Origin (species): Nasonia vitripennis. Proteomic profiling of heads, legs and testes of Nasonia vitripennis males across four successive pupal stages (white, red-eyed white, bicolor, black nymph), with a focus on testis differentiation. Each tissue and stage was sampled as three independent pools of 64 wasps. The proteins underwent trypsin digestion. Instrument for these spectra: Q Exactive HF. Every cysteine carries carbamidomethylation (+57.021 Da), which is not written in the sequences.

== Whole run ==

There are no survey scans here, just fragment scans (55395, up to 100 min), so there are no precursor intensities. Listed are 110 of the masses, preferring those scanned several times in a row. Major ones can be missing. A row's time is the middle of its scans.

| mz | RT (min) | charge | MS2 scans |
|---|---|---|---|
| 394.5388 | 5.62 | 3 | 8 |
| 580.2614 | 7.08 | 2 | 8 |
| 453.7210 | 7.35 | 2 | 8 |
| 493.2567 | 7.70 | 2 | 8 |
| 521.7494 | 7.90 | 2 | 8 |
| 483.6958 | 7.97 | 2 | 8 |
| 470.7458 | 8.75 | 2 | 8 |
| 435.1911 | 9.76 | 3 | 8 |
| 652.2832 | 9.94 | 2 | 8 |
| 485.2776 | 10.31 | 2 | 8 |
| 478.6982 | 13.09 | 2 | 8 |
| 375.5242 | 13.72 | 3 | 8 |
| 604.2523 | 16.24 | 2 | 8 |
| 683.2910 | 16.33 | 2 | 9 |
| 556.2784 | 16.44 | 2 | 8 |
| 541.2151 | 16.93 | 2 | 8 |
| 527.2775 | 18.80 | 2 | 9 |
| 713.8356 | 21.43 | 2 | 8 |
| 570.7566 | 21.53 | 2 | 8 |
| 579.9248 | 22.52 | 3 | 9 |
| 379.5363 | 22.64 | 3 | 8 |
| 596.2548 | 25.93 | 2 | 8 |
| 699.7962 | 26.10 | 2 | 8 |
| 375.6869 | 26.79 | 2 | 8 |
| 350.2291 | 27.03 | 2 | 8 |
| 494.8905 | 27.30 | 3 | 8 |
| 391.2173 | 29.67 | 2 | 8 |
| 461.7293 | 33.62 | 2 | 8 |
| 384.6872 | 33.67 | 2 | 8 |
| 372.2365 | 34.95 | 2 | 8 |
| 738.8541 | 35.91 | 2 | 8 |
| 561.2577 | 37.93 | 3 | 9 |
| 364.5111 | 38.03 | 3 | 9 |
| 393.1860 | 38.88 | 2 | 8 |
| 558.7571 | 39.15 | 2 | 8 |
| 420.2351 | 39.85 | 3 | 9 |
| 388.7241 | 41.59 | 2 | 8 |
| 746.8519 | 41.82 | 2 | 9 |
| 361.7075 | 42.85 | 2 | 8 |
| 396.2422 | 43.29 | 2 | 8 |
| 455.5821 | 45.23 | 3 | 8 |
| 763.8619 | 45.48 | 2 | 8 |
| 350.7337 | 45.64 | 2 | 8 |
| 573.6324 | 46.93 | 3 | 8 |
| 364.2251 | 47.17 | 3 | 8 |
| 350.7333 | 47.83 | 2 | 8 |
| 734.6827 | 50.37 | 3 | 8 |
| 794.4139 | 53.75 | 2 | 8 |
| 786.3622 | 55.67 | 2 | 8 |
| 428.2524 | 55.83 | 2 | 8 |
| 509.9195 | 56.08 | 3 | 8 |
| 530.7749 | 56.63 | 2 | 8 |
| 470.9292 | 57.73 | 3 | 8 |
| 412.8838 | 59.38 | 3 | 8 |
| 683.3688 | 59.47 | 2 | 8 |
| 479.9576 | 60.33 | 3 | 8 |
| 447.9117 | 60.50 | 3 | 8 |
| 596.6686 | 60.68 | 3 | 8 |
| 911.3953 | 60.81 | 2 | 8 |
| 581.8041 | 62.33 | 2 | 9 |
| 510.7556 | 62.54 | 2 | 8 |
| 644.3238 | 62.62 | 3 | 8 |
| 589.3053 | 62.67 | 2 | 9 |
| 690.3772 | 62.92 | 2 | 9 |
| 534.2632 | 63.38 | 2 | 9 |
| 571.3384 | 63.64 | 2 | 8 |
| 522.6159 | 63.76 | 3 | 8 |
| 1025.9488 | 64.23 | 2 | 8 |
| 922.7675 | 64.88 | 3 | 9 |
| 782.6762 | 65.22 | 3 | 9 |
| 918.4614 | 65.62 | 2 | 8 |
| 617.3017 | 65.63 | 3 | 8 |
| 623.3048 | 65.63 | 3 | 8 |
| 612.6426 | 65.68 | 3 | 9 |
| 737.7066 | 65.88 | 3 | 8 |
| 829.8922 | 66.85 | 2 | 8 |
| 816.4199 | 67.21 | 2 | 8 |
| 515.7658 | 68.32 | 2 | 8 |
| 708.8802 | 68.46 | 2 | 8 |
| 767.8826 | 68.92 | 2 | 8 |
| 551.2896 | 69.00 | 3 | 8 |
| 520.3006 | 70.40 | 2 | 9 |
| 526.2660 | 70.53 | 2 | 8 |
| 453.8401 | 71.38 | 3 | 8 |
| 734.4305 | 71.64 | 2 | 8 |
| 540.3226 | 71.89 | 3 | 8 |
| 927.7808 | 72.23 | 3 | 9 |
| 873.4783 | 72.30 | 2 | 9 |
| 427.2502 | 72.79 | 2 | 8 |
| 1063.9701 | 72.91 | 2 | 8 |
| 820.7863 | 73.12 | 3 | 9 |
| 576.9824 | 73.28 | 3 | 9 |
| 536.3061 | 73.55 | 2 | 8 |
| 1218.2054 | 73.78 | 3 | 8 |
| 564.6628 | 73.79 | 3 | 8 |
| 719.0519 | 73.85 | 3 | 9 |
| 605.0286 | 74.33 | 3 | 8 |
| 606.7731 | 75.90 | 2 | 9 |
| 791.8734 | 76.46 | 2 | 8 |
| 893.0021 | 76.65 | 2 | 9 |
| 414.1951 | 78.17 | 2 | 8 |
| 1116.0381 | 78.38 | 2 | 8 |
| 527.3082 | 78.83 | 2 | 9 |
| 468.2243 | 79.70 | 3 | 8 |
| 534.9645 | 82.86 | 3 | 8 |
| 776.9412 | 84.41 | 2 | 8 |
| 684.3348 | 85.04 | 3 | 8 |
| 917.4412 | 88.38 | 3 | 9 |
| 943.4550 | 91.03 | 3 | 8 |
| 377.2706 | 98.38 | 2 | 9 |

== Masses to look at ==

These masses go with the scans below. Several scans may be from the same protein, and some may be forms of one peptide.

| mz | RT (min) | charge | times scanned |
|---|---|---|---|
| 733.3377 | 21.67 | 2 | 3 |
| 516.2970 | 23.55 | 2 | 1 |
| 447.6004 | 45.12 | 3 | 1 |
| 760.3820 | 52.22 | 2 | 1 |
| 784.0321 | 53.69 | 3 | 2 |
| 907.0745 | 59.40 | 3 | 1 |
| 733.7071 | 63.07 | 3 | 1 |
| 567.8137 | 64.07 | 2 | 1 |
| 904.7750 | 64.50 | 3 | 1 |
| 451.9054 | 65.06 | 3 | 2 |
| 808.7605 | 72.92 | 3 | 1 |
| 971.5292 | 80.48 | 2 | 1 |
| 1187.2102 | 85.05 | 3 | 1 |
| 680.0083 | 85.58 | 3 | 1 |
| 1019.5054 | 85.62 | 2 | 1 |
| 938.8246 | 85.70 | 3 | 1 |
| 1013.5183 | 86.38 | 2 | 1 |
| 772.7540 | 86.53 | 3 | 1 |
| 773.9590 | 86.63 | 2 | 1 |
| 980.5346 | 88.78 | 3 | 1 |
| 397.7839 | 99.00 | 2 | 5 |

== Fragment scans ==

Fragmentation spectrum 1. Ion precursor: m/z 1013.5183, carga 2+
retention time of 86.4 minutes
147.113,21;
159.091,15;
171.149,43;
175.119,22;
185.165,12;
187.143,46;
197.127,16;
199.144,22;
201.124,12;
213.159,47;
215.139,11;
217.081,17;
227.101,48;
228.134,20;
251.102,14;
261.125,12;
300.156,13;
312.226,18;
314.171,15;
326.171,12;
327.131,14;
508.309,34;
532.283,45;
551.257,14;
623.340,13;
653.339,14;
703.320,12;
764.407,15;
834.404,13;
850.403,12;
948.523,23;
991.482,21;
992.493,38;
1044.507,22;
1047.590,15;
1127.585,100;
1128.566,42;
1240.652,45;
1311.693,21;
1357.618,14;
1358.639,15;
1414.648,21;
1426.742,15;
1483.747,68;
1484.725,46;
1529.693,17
Peptide call: VVDTQGDALLPYMDTIFK (confidence 0.99)
Source protein: Proteasome activator complex subunit 4 (A0A7M7J081)
Identified fragments: {"147.113": "y1+", "171.149": "a2+", "199.144": "b2+", "300.156": "internal-DAL", "314.171": "b3+", "508.309": "y4+", "623.340": "y5+", "1127.585": "y9+", "1240.652": "y10+", "1311.693": "y11+", "1426.742": "y12+", "1483.747": "y13+"}

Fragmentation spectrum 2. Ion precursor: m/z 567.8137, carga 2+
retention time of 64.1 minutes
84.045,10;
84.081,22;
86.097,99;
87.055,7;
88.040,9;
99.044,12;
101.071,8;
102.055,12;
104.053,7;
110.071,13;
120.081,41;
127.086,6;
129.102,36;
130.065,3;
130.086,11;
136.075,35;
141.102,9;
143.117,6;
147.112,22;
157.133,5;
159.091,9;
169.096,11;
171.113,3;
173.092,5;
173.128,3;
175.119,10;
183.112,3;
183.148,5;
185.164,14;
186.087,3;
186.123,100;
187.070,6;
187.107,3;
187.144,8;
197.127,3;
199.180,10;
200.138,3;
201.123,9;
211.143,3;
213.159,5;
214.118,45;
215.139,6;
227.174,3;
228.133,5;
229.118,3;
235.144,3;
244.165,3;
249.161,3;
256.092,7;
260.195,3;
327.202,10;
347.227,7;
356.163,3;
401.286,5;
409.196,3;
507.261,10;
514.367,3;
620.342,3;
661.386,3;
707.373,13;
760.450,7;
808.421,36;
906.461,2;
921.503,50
Peptide call: NVLTSLCSLK (confidence 0.99)
Source protein: Proteasome activator complex subunit 4 (A0A7M7J081)
Identified fragments: {"84.081": "Imm-K-NH3", "86.097": "Imm-L/I", "87.055": "a1+", "129.102": "y1-H2O+", "130.086": "y1-NH3+", "147.112": "y1+", "173.128": "internal-SL-CO", "183.112": "internal-SL-H2O", "185.164": "internal-VL-CO", "186.123": "a2+", "187.144": "internal-LT-CO", "197.127": "internal-LT-H2O", "201.123": "internal-SL", "213.159": "internal-VL", "214.118": "b2+", "215.139": "internal-LT", "260.195": "y2+", "327.202": "b3+", "347.227": "y3+", "507.261": "y4+", "620.342": "y5+", "707.373": "y6+", "808.421": "y7+", "921.503": "y8+"}

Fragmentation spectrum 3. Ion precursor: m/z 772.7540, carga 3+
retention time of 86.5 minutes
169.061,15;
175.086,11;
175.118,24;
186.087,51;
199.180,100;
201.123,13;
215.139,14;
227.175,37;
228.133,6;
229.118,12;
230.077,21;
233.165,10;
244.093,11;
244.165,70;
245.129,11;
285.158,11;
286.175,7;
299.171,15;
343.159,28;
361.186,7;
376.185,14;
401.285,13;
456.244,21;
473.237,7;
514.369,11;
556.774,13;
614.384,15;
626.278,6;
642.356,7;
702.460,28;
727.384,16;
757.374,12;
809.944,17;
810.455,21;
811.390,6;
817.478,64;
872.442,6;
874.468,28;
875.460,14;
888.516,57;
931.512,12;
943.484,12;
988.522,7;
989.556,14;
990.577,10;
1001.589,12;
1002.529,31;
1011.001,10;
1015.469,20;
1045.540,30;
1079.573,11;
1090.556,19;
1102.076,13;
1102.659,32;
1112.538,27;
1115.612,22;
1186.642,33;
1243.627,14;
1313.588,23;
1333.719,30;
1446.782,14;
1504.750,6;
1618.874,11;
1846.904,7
Peptide call: ILNDIETALFALCLDKELPK (confidence 0.99)
Source protein: Choline/carnitine acyltransferase domain-containing protein (A0A7M7H5K0)
Identified fragments: {"199.180": "a2+", "227.175": "b2+", "244.165": "y2+", "286.175": "internal-TAL", "343.159": "internal-LND", "456.244": "b4+", "614.384": "y5+", "809.944": "y14++", "874.468": "y15++", "988.522": "y17++", "1002.529": "y8+", "1045.540": "y18++", "1102.076": "y19++", "1115.612": "y9+", "1186.642": "y10+", "1333.719": "y11+", "1446.782": "y12+", "1618.874": "y14+"}
Probable second peptide in the scan: GQLPFVELNGEEIADSTIILR, charge 3, m/z 772.08; its peaks: y1+ 175.118, b2+ 186.087, b3+ 299.171, y3+ 401.285, y4+ 514.369, b6+ 642.356, y7+ 817.478, y8+ 888.516, y9+ 1001.589

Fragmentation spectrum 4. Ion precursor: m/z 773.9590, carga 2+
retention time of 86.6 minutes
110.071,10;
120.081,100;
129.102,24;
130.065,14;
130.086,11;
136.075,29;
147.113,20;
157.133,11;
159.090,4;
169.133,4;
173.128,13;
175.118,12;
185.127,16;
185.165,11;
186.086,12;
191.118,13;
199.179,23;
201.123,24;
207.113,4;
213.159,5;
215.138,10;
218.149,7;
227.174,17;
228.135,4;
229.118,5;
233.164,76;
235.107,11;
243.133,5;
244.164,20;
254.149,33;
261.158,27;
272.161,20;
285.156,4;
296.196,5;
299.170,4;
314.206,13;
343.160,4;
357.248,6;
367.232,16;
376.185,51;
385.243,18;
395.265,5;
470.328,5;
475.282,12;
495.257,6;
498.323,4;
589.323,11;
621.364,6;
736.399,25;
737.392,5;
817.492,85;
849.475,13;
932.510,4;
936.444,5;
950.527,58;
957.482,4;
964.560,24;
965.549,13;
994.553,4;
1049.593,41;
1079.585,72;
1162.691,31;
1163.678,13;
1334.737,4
Peptide call: LASILVTIFNTNLK (confidence 0.90)
Source protein: Proteasome activator complex subunit 4 (A0A7M7J081)
Identified fragments: {"120.081": "Imm-F", "129.102": "y1-H2O+", "130.086": "y1-NH3+", "147.113": "y1+", "157.133": "a2+", "185.127": "b2+", "244.164": "a3+", "254.149": "b3-H2O+", "272.161": "b3+", "296.196": "internal-SIL-H2O", "314.206": "internal-SIL", "357.248": "a4+", "367.232": "b4-H2O+", "385.243": "b4+", "470.328": "a5+", "475.282": "y4+", "498.323": "b5+", "589.323": "y5+", "736.399": "y6+", "849.475": "y7+", "932.510": "y8-H2O+", "950.527": "y8+", "1049.593": "y9+", "1162.691": "y10+"}

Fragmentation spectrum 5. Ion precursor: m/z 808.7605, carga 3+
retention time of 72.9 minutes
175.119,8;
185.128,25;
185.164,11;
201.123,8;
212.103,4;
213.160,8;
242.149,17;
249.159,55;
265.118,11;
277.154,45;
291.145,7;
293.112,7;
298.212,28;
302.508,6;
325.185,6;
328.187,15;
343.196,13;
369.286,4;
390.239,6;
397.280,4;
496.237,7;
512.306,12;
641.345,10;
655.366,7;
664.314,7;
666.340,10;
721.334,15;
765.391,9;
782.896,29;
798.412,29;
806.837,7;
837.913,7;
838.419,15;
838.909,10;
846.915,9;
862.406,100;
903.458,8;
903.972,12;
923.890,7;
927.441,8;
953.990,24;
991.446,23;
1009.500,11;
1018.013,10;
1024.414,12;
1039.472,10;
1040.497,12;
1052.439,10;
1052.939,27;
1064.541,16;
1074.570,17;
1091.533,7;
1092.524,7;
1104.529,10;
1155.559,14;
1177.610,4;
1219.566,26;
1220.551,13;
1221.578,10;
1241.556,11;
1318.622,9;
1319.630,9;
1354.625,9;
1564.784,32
Peptide call: LYLQTLQPLLSDKEYQNTEK (confidence 0.90)
Source protein: Choline/carnitine acyltransferase domain-containing protein (A0A7M7H5K0)
Identified fragments: {"249.159": "a2+", "277.154": "b2+", "325.185": "internal-LQT-H2O", "343.196": "internal-LQT", "390.239": "b3+", "782.896": "y13++", "837.913": "y14-H2O++", "838.419": "y14-NH3++", "846.915": "y14++", "903.458": "y15++", "953.990": "y16++", "1009.500": "y17-NH3++", "1018.013": "y17++", "1074.570": "y18++", "1241.556": "y10+", "1354.625": "y11+", "1564.784": "y13+"}

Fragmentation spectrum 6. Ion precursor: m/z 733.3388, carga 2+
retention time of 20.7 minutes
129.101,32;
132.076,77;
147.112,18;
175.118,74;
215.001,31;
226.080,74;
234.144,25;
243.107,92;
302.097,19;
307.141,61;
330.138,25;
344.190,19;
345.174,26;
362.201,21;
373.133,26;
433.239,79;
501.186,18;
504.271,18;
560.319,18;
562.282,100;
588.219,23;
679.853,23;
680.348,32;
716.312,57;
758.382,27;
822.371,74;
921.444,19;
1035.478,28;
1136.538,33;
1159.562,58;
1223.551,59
Peptide call: NQSTNVDM(ox)SNAIR (confidence 0.99)
Source protein: Proteasome activator complex subunit 4 (A0A7M7J081)
Identified fragments: {"175.118": "y1+", "226.080": "b2-NH3+", "243.107": "b2+", "330.138": "b3+", "345.174": "y6-H2O++", "560.319": "y5+", "822.371": "y7+", "921.444": "y8+", "1035.478": "y9+", "1136.538": "y10+", "1159.562": "y11-CH4SO+", "1223.551": "y11+"}

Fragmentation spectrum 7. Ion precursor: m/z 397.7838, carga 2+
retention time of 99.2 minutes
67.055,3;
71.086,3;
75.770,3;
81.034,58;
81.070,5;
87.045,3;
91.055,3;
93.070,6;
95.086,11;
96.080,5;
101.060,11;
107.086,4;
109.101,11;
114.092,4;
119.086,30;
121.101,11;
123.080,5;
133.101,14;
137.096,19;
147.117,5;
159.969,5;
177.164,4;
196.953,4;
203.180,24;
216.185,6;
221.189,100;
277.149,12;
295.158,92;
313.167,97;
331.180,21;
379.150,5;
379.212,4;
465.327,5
Peptide call: no confident match

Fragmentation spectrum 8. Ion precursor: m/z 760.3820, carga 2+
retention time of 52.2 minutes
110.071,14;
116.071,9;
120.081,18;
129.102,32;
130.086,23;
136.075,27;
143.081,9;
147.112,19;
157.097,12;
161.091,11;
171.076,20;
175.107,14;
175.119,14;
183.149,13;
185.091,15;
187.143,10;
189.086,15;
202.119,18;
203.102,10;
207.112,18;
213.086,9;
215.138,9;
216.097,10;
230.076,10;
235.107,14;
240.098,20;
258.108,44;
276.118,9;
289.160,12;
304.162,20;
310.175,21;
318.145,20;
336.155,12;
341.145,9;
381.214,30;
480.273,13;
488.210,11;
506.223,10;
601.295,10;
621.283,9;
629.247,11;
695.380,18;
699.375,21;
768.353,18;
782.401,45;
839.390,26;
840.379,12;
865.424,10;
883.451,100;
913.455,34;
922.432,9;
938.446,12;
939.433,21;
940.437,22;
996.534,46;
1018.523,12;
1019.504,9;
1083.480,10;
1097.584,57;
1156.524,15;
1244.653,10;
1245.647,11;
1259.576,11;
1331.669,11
Peptide call: STSFTLTSSQVAYK (confidence 0.90)
Source protein: Choline/carnitine acyltransferase domain-containing protein (A0A7M7H5K0)
Identified fragments: {"120.081": "Imm-F", "129.102": "y1-H2O+", "130.086": "y1-NH3+", "136.075": "Imm-Y", "147.112": "y1+", "161.091": "a2+", "171.076": "b2-H2O+", "187.143": "internal-TL-CO", "189.086": "b2+", "207.112": "internal-SF-CO", "215.138": "internal-TL", "216.097": "internal-SQ", "235.107": "internal-SF", "258.108": "b3-H2O+", "276.118": "b3+", "310.175": "y2+", "318.145": "internal-TSF-H2O", "336.155": "internal-TSF", "381.214": "y3+", "480.273": "y4+", "506.223": "b5-H2O+", "695.380": "y6+", "782.401": "y7+", "883.451": "y8+", "996.534": "y9+", "1097.584": "y10+", "1244.653": "y11+", "1245.647": "y11+ isotope", "1331.669": "y12+"}

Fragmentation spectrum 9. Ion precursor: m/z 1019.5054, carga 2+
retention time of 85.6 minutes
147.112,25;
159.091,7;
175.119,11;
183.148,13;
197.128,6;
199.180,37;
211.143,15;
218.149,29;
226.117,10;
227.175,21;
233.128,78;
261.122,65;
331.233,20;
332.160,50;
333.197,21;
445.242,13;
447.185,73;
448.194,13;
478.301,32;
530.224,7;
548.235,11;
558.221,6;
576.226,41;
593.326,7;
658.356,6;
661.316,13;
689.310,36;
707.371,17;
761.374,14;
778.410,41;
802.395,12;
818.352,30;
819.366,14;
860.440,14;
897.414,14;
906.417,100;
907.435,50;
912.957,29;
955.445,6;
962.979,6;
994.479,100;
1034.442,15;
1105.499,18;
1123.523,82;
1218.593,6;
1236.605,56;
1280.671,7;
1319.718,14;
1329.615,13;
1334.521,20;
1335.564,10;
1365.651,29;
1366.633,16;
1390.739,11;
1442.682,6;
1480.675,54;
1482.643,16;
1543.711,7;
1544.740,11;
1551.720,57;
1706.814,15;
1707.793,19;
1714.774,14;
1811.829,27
Peptide call: LLPYADELESEANDFLAK (confidence 0.99)
Source protein: Proteasome activator complex subunit 4 (A0A7M7J081)
Identified fragments: {"147.112": "y1+", "183.148": "internal-LP-CO", "199.180": "a2+", "211.143": "internal-LP", "218.149": "y2+", "227.175": "b2+", "233.128": "internal-PY-CO", "261.122": "internal-PY", "331.233": "y3+", "332.160": "internal-PYA", "445.242": "internal-LPYA", "447.185": "internal-PYAD", "478.301": "y4+", "576.226": "internal-PYADE", "593.326": "y5+", "689.310": "internal-PYADEL", "707.371": "y6+", "761.374": "y7-NH3+", "778.410": "y7+", "802.395": "b7+", "897.414": "y16-H2O++", "906.417": "y16++", "994.479": "y9+", "1123.523": "y10+", "1218.593": "y11-H2O+", "1236.605": "y11+", "1365.651": "y12+", "1480.675": "y13+", "1551.720": "y14+", "1714.774": "y15+", "1811.829": "y16+"}

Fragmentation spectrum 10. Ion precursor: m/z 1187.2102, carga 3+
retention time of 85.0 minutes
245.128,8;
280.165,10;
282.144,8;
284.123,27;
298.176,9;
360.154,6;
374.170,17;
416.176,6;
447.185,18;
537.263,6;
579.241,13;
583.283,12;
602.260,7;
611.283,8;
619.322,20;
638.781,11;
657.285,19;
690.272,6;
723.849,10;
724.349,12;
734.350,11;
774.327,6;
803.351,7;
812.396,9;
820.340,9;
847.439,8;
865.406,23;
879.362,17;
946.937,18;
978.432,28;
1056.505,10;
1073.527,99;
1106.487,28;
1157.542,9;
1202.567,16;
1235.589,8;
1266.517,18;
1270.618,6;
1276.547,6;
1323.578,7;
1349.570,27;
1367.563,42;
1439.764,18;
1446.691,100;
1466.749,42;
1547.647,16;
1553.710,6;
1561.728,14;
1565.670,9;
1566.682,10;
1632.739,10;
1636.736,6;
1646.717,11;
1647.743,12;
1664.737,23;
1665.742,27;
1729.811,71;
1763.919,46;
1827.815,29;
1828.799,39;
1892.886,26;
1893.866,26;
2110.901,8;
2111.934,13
Peptide call: not identified

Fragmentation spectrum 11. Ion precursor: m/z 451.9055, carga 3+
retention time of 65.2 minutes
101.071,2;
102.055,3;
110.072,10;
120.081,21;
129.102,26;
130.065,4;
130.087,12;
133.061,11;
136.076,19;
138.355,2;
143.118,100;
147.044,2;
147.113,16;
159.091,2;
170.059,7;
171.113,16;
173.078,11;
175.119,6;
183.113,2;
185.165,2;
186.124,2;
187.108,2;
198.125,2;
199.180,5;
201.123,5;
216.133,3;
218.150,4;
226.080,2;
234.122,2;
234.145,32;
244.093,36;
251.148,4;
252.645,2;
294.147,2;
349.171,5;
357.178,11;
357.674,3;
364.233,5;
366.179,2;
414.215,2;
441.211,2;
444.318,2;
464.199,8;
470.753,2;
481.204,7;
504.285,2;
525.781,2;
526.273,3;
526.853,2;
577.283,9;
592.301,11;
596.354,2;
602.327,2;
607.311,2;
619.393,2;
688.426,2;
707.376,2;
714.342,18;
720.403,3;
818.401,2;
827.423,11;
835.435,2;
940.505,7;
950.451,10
Peptide call: GIDQLLHIDDSK (confidence 0.99)
Source protein: Choline/carnitine acyltransferase domain-containing protein (A0A7M7H5K0)
Identified fragments: {"101.071": "Imm-Q", "110.072": "Imm-H", "129.102": "y1-H2O+", "130.087": "y1-NH3+", "143.118": "a2+", "147.113": "y1+", "171.113": "b2+", "216.133": "y2-H2O+", "234.145": "y2+", "244.093": "internal-DQ", "251.148": "internal-LH", "349.171": "y3+", "357.178": "internal-IDQ", "357.674": "y6++", "364.233": "internal-LLH", "366.179": "internal-HID", "414.215": "y7++", "464.199": "y4+", "470.753": "y8++", "481.204": "internal-HIDD", "525.781": "y9-H2O++", "526.273": "y9-NH3++", "577.283": "y5+", "592.301": "y10++", "714.342": "y6+", "827.423": "y7+", "940.505": "y8+"}

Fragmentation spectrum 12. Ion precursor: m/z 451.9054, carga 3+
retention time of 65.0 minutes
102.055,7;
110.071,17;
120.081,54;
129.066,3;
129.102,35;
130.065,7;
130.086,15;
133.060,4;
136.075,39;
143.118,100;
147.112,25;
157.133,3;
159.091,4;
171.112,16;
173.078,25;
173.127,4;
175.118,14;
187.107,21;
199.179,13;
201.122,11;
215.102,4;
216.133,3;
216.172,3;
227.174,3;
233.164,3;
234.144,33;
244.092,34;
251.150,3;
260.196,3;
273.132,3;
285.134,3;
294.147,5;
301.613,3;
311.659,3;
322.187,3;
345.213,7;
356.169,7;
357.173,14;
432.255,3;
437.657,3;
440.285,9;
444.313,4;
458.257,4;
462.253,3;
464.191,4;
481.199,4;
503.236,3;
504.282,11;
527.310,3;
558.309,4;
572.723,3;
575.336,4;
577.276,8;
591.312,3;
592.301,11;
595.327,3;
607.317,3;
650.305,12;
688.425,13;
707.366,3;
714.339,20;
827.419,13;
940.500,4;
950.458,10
Same precursor as scan 11 and at about the same time. Shared peaks include scan 11's y1+, y2+, y4+, y5+, y6+, y7+, y8+ and y10++.
Peptide call: GIDQLLHIDDSK (confidence 0.99)
Source protein: Choline/carnitine acyltransferase domain-containing protein (A0A7M7H5K0)
Identified fragments: {"110.071": "Imm-H", "129.102": "y1-H2O+", "130.086": "y1-NH3+", "143.118": "a2+", "147.112": "y1+", "171.112": "b2+", "216.133": "y2-H2O+", "234.144": "y2+", "357.173": "internal-IDQ", "462.253": "y8-NH3++", "464.191": "y4+", "481.199": "internal-HIDD", "577.276": "y5+", "592.301": "y10++", "714.339": "y6+", "827.419": "y7+", "940.500": "y8+"}

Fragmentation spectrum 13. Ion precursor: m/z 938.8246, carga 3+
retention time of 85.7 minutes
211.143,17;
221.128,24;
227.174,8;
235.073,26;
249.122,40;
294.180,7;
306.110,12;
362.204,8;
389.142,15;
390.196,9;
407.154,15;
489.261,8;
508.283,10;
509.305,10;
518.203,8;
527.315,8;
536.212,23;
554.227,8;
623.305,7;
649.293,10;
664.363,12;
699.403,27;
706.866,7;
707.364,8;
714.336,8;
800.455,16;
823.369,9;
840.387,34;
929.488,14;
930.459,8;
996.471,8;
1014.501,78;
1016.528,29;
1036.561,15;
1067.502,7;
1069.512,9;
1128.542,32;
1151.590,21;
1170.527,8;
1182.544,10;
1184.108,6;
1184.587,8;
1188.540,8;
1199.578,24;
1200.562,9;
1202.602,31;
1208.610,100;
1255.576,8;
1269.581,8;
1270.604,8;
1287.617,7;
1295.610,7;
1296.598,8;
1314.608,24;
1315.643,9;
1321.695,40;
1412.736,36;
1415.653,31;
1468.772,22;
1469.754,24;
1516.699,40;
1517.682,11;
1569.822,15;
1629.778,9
Peptide call: LINSVIEGCDSVLPIWSETPIVNEK via the M+2 peak (confidence 0.99)
Source protein: Proteasome activator complex subunit 4 (A0A7M7J081)
Identified fragments: {"227.174": "b2+", "390.196": "y3+", "489.261": "y4+", "509.305": "b5-H2O+", "527.315": "b5+", "699.403": "y6+", "706.866": "y12++", "707.364": "y12++ isotope", "714.336": "internal-PIWSET", "800.455": "y7+", "929.488": "y8+", "1016.528": "y9+", "1170.527": "b11-H2O+", "1184.108": "y21-H2O++", "1184.587": "y10-H2O+", "1188.540": "b11+", "1202.602": "y10+", "1269.581": "b12-H2O+", "1270.604": "b12-NH3+", "1287.617": "b12+", "1412.736": "y12+"}

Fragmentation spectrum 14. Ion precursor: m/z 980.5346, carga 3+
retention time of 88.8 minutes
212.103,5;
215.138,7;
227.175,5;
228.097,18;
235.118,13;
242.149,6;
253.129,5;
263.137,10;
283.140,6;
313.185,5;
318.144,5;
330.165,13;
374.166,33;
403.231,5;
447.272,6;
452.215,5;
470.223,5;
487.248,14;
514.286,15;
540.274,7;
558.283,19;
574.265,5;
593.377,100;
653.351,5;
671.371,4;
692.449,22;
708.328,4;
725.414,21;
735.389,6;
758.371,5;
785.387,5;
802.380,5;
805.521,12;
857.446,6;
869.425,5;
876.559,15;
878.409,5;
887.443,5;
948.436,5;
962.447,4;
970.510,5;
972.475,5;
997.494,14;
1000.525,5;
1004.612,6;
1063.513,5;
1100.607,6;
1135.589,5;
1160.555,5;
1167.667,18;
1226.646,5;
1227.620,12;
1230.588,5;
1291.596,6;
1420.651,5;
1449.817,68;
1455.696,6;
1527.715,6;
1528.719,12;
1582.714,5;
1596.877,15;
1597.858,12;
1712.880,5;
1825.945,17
Peptide call: SSAQIALSEIINDFPNAYQALVPHIVK via the M+1 peak (confidence 0.98)
Source protein: Proteasome activator complex subunit 4 (A0A7M7J081)
Identified fragments: {"212.103": "internal-PN", "227.175": "internal-II", "228.097": "b3-H2O+", "235.118": "internal-PH", "242.149": "internal-QI", "283.140": "internal-PNA", "313.185": "internal-AQI", "330.165": "internal-LSE", "374.166": "b4+", "447.272": "internal-LVPH", "470.223": "b5-NH3+", "487.248": "b5+", "540.274": "b6-H2O+", "558.283": "b6+", "593.377": "y5+", "653.351": "b7-H2O+", "671.371": "b7+", "692.449": "y6+", "725.414": "y13++", "805.521": "y7+", "869.425": "b9-H2O+", "876.559": "y8+", "887.443": "b9+", "1000.525": "b10+", "1004.612": "y9+", "1167.667": "y10+", "1226.646": "y22++", "1449.817": "y13+", "1596.877": "y14+", "1825.945": "y16+"}

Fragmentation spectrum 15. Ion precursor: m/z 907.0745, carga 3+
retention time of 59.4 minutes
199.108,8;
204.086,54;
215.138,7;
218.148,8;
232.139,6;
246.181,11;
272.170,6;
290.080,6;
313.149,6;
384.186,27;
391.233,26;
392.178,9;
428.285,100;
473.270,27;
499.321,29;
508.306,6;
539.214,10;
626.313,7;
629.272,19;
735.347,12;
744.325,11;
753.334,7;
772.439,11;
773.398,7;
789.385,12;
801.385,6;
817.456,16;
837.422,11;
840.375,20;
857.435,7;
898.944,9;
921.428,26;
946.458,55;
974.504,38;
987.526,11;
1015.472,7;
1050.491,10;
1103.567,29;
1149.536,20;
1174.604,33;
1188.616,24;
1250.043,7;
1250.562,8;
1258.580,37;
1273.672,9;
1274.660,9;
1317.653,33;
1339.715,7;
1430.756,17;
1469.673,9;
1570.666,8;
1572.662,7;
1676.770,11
Peptide call: no peptide assigned

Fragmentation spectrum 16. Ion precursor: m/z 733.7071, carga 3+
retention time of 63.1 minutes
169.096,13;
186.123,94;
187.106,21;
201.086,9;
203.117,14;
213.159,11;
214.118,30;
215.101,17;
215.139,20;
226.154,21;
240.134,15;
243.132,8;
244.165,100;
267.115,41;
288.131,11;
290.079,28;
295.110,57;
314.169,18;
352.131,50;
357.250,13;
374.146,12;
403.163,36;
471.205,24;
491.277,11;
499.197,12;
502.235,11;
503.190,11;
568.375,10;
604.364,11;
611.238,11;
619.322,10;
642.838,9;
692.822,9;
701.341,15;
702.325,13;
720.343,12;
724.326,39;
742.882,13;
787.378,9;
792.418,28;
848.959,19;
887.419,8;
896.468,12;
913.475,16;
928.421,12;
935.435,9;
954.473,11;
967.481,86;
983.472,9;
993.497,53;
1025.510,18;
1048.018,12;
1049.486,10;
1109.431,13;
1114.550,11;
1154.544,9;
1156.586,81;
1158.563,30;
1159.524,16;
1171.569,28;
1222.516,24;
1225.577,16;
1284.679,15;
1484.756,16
Peptide call: NVCEIVAEKPYYEIGSSIK (confidence 0.99)
Source protein: Anamorsin homolog (A0A7M7G549)
Identified fragments: {"186.123": "a2+", "214.118": "b2+", "374.146": "b3+", "403.163": "internal-CEI", "491.277": "y5+", "503.190": "b4+", "604.364": "y6+", "642.838": "y11++", "742.882": "y13++", "792.418": "y14++", "848.959": "y15++", "896.468": "y8+", "913.475": "y16++", "993.497": "y17++", "1025.510": "b9-H2O+", "1156.586": "y10+", "1284.679": "y11+", "1484.756": "y13+"}
Probable second peptide in the scan: M(ox)FGFPNHMMLPK, charge 2, m/z 733.34; its peaks: y2+ 244.165, b2+ 295.110, b3+ 352.131, y3+ 357.250, b4+ 499.197, y8+ 967.481, b9+ 1109.431, y9+ 1114.550, y10+ 1171.569, b10+ 1222.516

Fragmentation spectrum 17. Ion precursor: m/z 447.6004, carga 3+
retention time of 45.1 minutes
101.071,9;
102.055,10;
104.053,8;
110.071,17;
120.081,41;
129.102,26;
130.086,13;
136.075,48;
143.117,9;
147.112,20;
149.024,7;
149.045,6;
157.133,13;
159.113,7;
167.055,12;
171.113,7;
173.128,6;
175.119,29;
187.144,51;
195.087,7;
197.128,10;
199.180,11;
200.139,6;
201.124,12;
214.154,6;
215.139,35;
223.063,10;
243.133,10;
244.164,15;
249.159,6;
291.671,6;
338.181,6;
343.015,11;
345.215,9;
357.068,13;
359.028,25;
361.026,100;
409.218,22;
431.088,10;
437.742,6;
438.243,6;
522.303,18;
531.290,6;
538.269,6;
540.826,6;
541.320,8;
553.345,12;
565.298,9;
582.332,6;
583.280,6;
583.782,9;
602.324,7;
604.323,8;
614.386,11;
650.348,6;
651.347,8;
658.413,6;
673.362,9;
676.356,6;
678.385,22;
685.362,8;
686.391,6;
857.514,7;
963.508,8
Peptide call: IEQIQEAILKR (confidence 0.90)
Source protein: Diphosphomevalonate decarboxylase (100116409, A0A7M7PV99)
Identified fragments: {"101.071": "Imm-Q", "102.055": "Imm-E", "175.119": "y1+", "200.139": "y3-NH3++", "215.139": "a2+", "243.133": "b2+", "540.826": "y9-H2O++", "541.320": "y9-NH3++", "857.514": "y7+"}

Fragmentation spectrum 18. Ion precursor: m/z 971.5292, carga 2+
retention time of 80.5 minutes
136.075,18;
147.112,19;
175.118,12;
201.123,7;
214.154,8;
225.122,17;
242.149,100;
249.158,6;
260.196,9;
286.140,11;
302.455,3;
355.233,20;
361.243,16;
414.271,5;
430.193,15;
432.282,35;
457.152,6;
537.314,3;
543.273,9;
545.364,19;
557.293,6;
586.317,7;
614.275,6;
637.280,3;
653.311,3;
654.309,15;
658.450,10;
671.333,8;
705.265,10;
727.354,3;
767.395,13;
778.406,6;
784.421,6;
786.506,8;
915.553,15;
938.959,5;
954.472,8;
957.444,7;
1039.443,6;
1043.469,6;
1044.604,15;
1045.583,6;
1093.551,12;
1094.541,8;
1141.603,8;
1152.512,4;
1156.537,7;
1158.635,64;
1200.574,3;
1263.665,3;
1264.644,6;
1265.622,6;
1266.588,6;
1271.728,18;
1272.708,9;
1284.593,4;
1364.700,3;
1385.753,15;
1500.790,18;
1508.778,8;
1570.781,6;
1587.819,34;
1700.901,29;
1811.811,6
Peptide call: LQLSDNINEEQLIATIK (confidence 0.99)
Source protein: Choline/carnitine acyltransferase domain-containing protein (A0A7M7H5K0)
Identified fragments: {"147.112": "y1+", "201.123": "internal-LS", "214.154": "a2+", "225.122": "b2-NH3+", "242.149": "b2+", "260.196": "y2+", "355.233": "b3+", "361.243": "y3+", "414.271": "y4-H2O+", "430.193": "internal-LSDN", "432.282": "y4+", "545.364": "y5+", "557.293": "b5+", "654.309": "b6-NH3+", "658.450": "y6+", "671.333": "b6+", "767.395": "b7-NH3+", "784.421": "b7+", "786.506": "y7+", "915.553": "y8+", "1044.604": "y9+", "1141.603": "y10-NH3+", "1156.537": "b10+", "1158.635": "y10+", "1266.588": "b11-H2O+", "1271.728": "y11+", "1284.593": "b11+", "1385.753": "y12+", "1500.790": "y13+", "1570.781": "y14-NH3+", "1587.819": "y14+", "1700.901": "y15+"}

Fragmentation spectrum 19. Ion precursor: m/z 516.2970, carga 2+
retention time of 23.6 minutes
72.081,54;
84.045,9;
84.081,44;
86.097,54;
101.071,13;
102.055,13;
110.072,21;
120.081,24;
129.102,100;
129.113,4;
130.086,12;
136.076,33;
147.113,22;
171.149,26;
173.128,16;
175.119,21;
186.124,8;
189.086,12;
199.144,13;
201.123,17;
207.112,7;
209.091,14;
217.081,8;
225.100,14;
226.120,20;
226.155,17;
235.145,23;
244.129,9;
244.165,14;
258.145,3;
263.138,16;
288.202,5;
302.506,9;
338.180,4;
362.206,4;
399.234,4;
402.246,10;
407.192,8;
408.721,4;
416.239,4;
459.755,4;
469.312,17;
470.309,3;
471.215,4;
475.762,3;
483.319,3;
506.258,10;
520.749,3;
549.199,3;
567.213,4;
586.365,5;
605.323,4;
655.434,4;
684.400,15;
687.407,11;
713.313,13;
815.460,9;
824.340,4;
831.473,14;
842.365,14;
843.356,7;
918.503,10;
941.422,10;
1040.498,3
Peptide call: LSFSQPKPK (confidence 0.99)
Source protein: Anamorsin homolog (A0A7M7G549)
Identified fragments: {"84.045": "Imm-Q-NH3", "84.081": "Imm-K-NH3", "86.097": "Imm-L/I", "101.071": "Imm-Q", "120.081": "Imm-F", "129.102": "y1-H2O+", "130.086": "y1-NH3+", "147.113": "y1+", "173.128": "a2+", "201.123": "b2+", "226.155": "y2-H2O+", "244.165": "y2+", "416.239": "y7++", "459.755": "y8++", "469.312": "y4+", "684.400": "y6+", "831.473": "y7+", "918.503": "y8+"}

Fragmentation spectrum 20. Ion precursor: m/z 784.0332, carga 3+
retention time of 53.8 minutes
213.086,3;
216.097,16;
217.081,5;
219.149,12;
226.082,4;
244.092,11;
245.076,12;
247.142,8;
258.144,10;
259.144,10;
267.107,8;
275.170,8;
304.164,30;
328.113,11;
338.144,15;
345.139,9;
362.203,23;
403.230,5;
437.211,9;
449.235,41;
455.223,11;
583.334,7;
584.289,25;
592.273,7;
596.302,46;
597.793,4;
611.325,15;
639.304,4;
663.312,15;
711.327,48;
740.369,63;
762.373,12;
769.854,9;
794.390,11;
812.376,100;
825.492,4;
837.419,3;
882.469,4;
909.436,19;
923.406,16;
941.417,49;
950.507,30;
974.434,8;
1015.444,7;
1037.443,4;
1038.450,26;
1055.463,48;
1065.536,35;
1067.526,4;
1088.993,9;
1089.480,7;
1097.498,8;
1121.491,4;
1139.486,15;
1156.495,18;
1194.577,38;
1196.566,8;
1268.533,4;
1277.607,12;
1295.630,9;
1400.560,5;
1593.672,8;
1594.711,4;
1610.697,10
Peptide call: GVFVAHEPLDETNETDFSSQK (confidence 0.99)
Source protein: Anamorsin homolog (A0A7M7G549)
Identified fragments: {"216.097": "internal-TN", "217.081": "internal-TD", "219.149": "internal-VF-CO", "226.082": "internal-NE-H2O", "244.092": "internal-NE", "245.076": "internal-DE", "247.142": "internal-VF", "258.144": "y2-NH3+", "267.107": "internal-HE", "275.170": "y2+", "304.164": "b3+", "338.144": "internal-AHE", "345.139": "internal-ETN", "362.203": "y3+", "403.230": "b4+", "437.211": "internal-VAHE", "449.235": "y4+", "583.334": "a6+", "596.302": "y5+", "597.793": "b11++", "611.325": "b6+", "639.304": "b12-H2O++", "711.327": "y6+", "740.369": "b7+", "769.854": "b14++", "812.376": "y7+", "837.419": "b8+", "923.406": "y8-H2O+", "941.417": "y8+", "950.507": "b9+", "974.434": "y17++", "1015.444": "y18-NH3++", "1037.443": "y9-H2O+", "1038.450": "b19++", "1055.463": "y9+", "1065.536": "b10+", "1088.993": "y19-NH3++", "1097.498": "y19++", "1139.486": "y10-NH3+", "1156.495": "y10+", "1194.577": "b11+", "1268.533": "y11-NH3+", "1277.607": "b12-H2O+", "1295.630": "b12+", "1400.560": "y12+", "1593.672": "y14-NH3+", "1610.697": "y14+"}

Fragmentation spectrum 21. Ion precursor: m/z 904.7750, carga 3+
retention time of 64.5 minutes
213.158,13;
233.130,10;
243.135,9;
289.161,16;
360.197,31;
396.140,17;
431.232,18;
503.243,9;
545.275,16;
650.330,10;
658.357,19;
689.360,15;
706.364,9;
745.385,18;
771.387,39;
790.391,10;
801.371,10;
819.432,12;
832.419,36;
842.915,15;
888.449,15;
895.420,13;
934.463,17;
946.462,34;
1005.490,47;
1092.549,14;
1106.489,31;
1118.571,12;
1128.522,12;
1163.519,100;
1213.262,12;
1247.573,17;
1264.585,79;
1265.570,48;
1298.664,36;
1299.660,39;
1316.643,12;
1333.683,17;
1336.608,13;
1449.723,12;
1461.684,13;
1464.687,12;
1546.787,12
Peptide call: NKNVESVYALESLTGCNSSLNAANR via the M+1 peak (confidence 0.99)
Source protein: Choline/carnitine acyltransferase domain-containing protein (A0A7M7H5K0)
Identified fragments: {"289.161": "y2+", "360.197": "y3+", "431.232": "y4+", "503.243": "b9++", "545.275": "y5+", "658.357": "y6+", "745.385": "y7+", "771.387": "b7+", "832.419": "y8+", "934.463": "b8+", "946.462": "y9+", "1005.490": "b9+", "1106.489": "y10+", "1118.571": "b10+", "1128.522": "y21++", "1163.519": "y11+", "1316.643": "b12-H2O+", "1464.687": "y14+"}

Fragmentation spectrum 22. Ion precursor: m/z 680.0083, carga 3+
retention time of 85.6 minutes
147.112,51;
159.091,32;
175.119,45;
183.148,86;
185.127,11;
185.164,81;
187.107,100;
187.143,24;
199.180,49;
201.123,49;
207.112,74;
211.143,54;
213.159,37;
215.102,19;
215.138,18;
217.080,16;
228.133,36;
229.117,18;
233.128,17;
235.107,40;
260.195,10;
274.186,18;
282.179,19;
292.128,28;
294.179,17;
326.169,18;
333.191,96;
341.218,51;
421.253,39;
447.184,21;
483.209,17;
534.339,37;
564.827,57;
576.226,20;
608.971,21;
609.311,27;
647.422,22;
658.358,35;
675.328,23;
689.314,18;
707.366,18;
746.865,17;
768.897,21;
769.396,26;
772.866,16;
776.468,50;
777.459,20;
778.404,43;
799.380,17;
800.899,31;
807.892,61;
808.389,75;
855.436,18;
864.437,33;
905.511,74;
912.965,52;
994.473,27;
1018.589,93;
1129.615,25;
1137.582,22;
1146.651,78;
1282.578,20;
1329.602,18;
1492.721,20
The same neutral mass as scan 9, in a different charge state and at about the same time. Recurring here: that scan's y1+, y6+, y7+ and y9+.
Peptide call: LLPYADELESEANDFLAK (confidence 0.60)
Source protein: Proteasome activator complex subunit 4 (A0A7M7J081), if the peptide is right
Identified fragments: {"147.112": "y1+", "199.180": "a2+", "201.123": "y2-NH3+", "707.366": "y6+", "778.404": "y7+", "994.473": "y9+"}
Probable second peptide in the scan: IVQLEELLFVR, charge 2, m/z 679.91; its peaks: y1+ 175.119, b2+ 213.159, y2+ 274.186, b3+ 341.218, y3+ 421.253, y4+ 534.339, y5+ 647.422, y6+ 776.468, y7+ 905.511, y8+ 1018.589, y9+ 1146.651

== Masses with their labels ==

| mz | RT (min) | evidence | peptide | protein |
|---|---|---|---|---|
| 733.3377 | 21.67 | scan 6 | NQSTNVDM(ox)SNAIR | Proteasome activator complex subunit 4 (A0A7M7J081) |
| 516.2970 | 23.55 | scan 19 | LSFSQPKPK | Anamorsin homolog (A0A7M7G549) |
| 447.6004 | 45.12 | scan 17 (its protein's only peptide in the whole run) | IEQIQEAILKR | Diphosphomevalonate decarboxylase (A0A7M7PV99) (rests on one peptide) |
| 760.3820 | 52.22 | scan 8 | STSFTLTSSQVAYK | Choline/carnitine acyltransferase domain-containing protein (A0A7M7H5K0) |
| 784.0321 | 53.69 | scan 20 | GVFVAHEPLDETNETDFSSQK | Anamorsin homolog (A0A7M7G549) |
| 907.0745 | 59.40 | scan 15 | unknown | - |
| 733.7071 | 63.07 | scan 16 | NVCEIVAEKPYYEIGSSIK | Anamorsin homolog (A0A7M7G549) |
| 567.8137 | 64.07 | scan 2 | NVLTSLCSLK | Proteasome activator complex subunit 4 (A0A7M7J081) |
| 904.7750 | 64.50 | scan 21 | NKNVESVYALESLTGCNSSLNAANR via the M+1 peak | Choline/carnitine acyltransferase domain-containing protein (A0A7M7H5K0) |
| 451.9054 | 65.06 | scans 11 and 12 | GIDQLLHIDDSK | Choline/carnitine acyltransferase domain-containing protein (A0A7M7H5K0) |
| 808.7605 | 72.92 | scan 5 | LYLQTLQPLLSDKEYQNTEK | Choline/carnitine acyltransferase domain-containing protein (A0A7M7H5K0) |
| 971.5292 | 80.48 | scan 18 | LQLSDNINEEQLIATIK | Choline/carnitine acyltransferase domain-containing protein (A0A7M7H5K0) |
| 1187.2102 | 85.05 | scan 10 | unknown | - |
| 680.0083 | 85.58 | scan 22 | LLPYADELESEANDFLAK (uncertain) | Proteasome activator complex subunit 4 (A0A7M7J081), if the peptide is right |
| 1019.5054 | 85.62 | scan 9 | LLPYADELESEANDFLAK | Proteasome activator complex subunit 4 (A0A7M7J081) |
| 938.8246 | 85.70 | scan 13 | LINSVIEGCDSVLPIWSETPIVNEK via the M+2 peak | Proteasome activator complex subunit 4 (A0A7M7J081) |
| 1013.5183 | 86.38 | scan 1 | VVDTQGDALLPYMDTIFK | Proteasome activator complex subunit 4 (A0A7M7J081) |
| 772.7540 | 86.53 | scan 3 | ILNDIETALFALCLDKELPK | Choline/carnitine acyltransferase domain-containing protein (A0A7M7H5K0) |
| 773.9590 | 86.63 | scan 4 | LASILVTIFNTNLK | Proteasome activator complex subunit 4 (A0A7M7J081) |
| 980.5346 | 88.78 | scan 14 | SSAQIALSEIINDFPNAYQALVPHIVK via the M+1 peak | Proteasome activator complex subunit 4 (A0A7M7J081) |
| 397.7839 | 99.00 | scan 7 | unknown | - |

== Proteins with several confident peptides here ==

- Scans 1, 2, 4, 6, 9, 13 and 14: 7 peptides of Proteasome activator complex subunit 4 (A0A7M7J081). These scans cover residues 49-66, 699-716, 739-748, 827-851, 996-1022, 1507-1520 and 1728-1740 of its 1829 residues. Scan 22 may belong here too.
- Scans 3, 5, 8, 11, 12, 18 and 21: 6 peptides of Choline/carnitine acyltransferase domain-containing protein (A0A7M7H5K0). These scans cover residues 169-188, 306-317, 330-346, 386-405, 410-434 and 660-673 of its 734 residues.
- Scans 16, 19 and 20: 3 peptides of Anamorsin homolog (A0A7M7G549). These scans cover residues 135-155 and 180-207 of its 316 residues.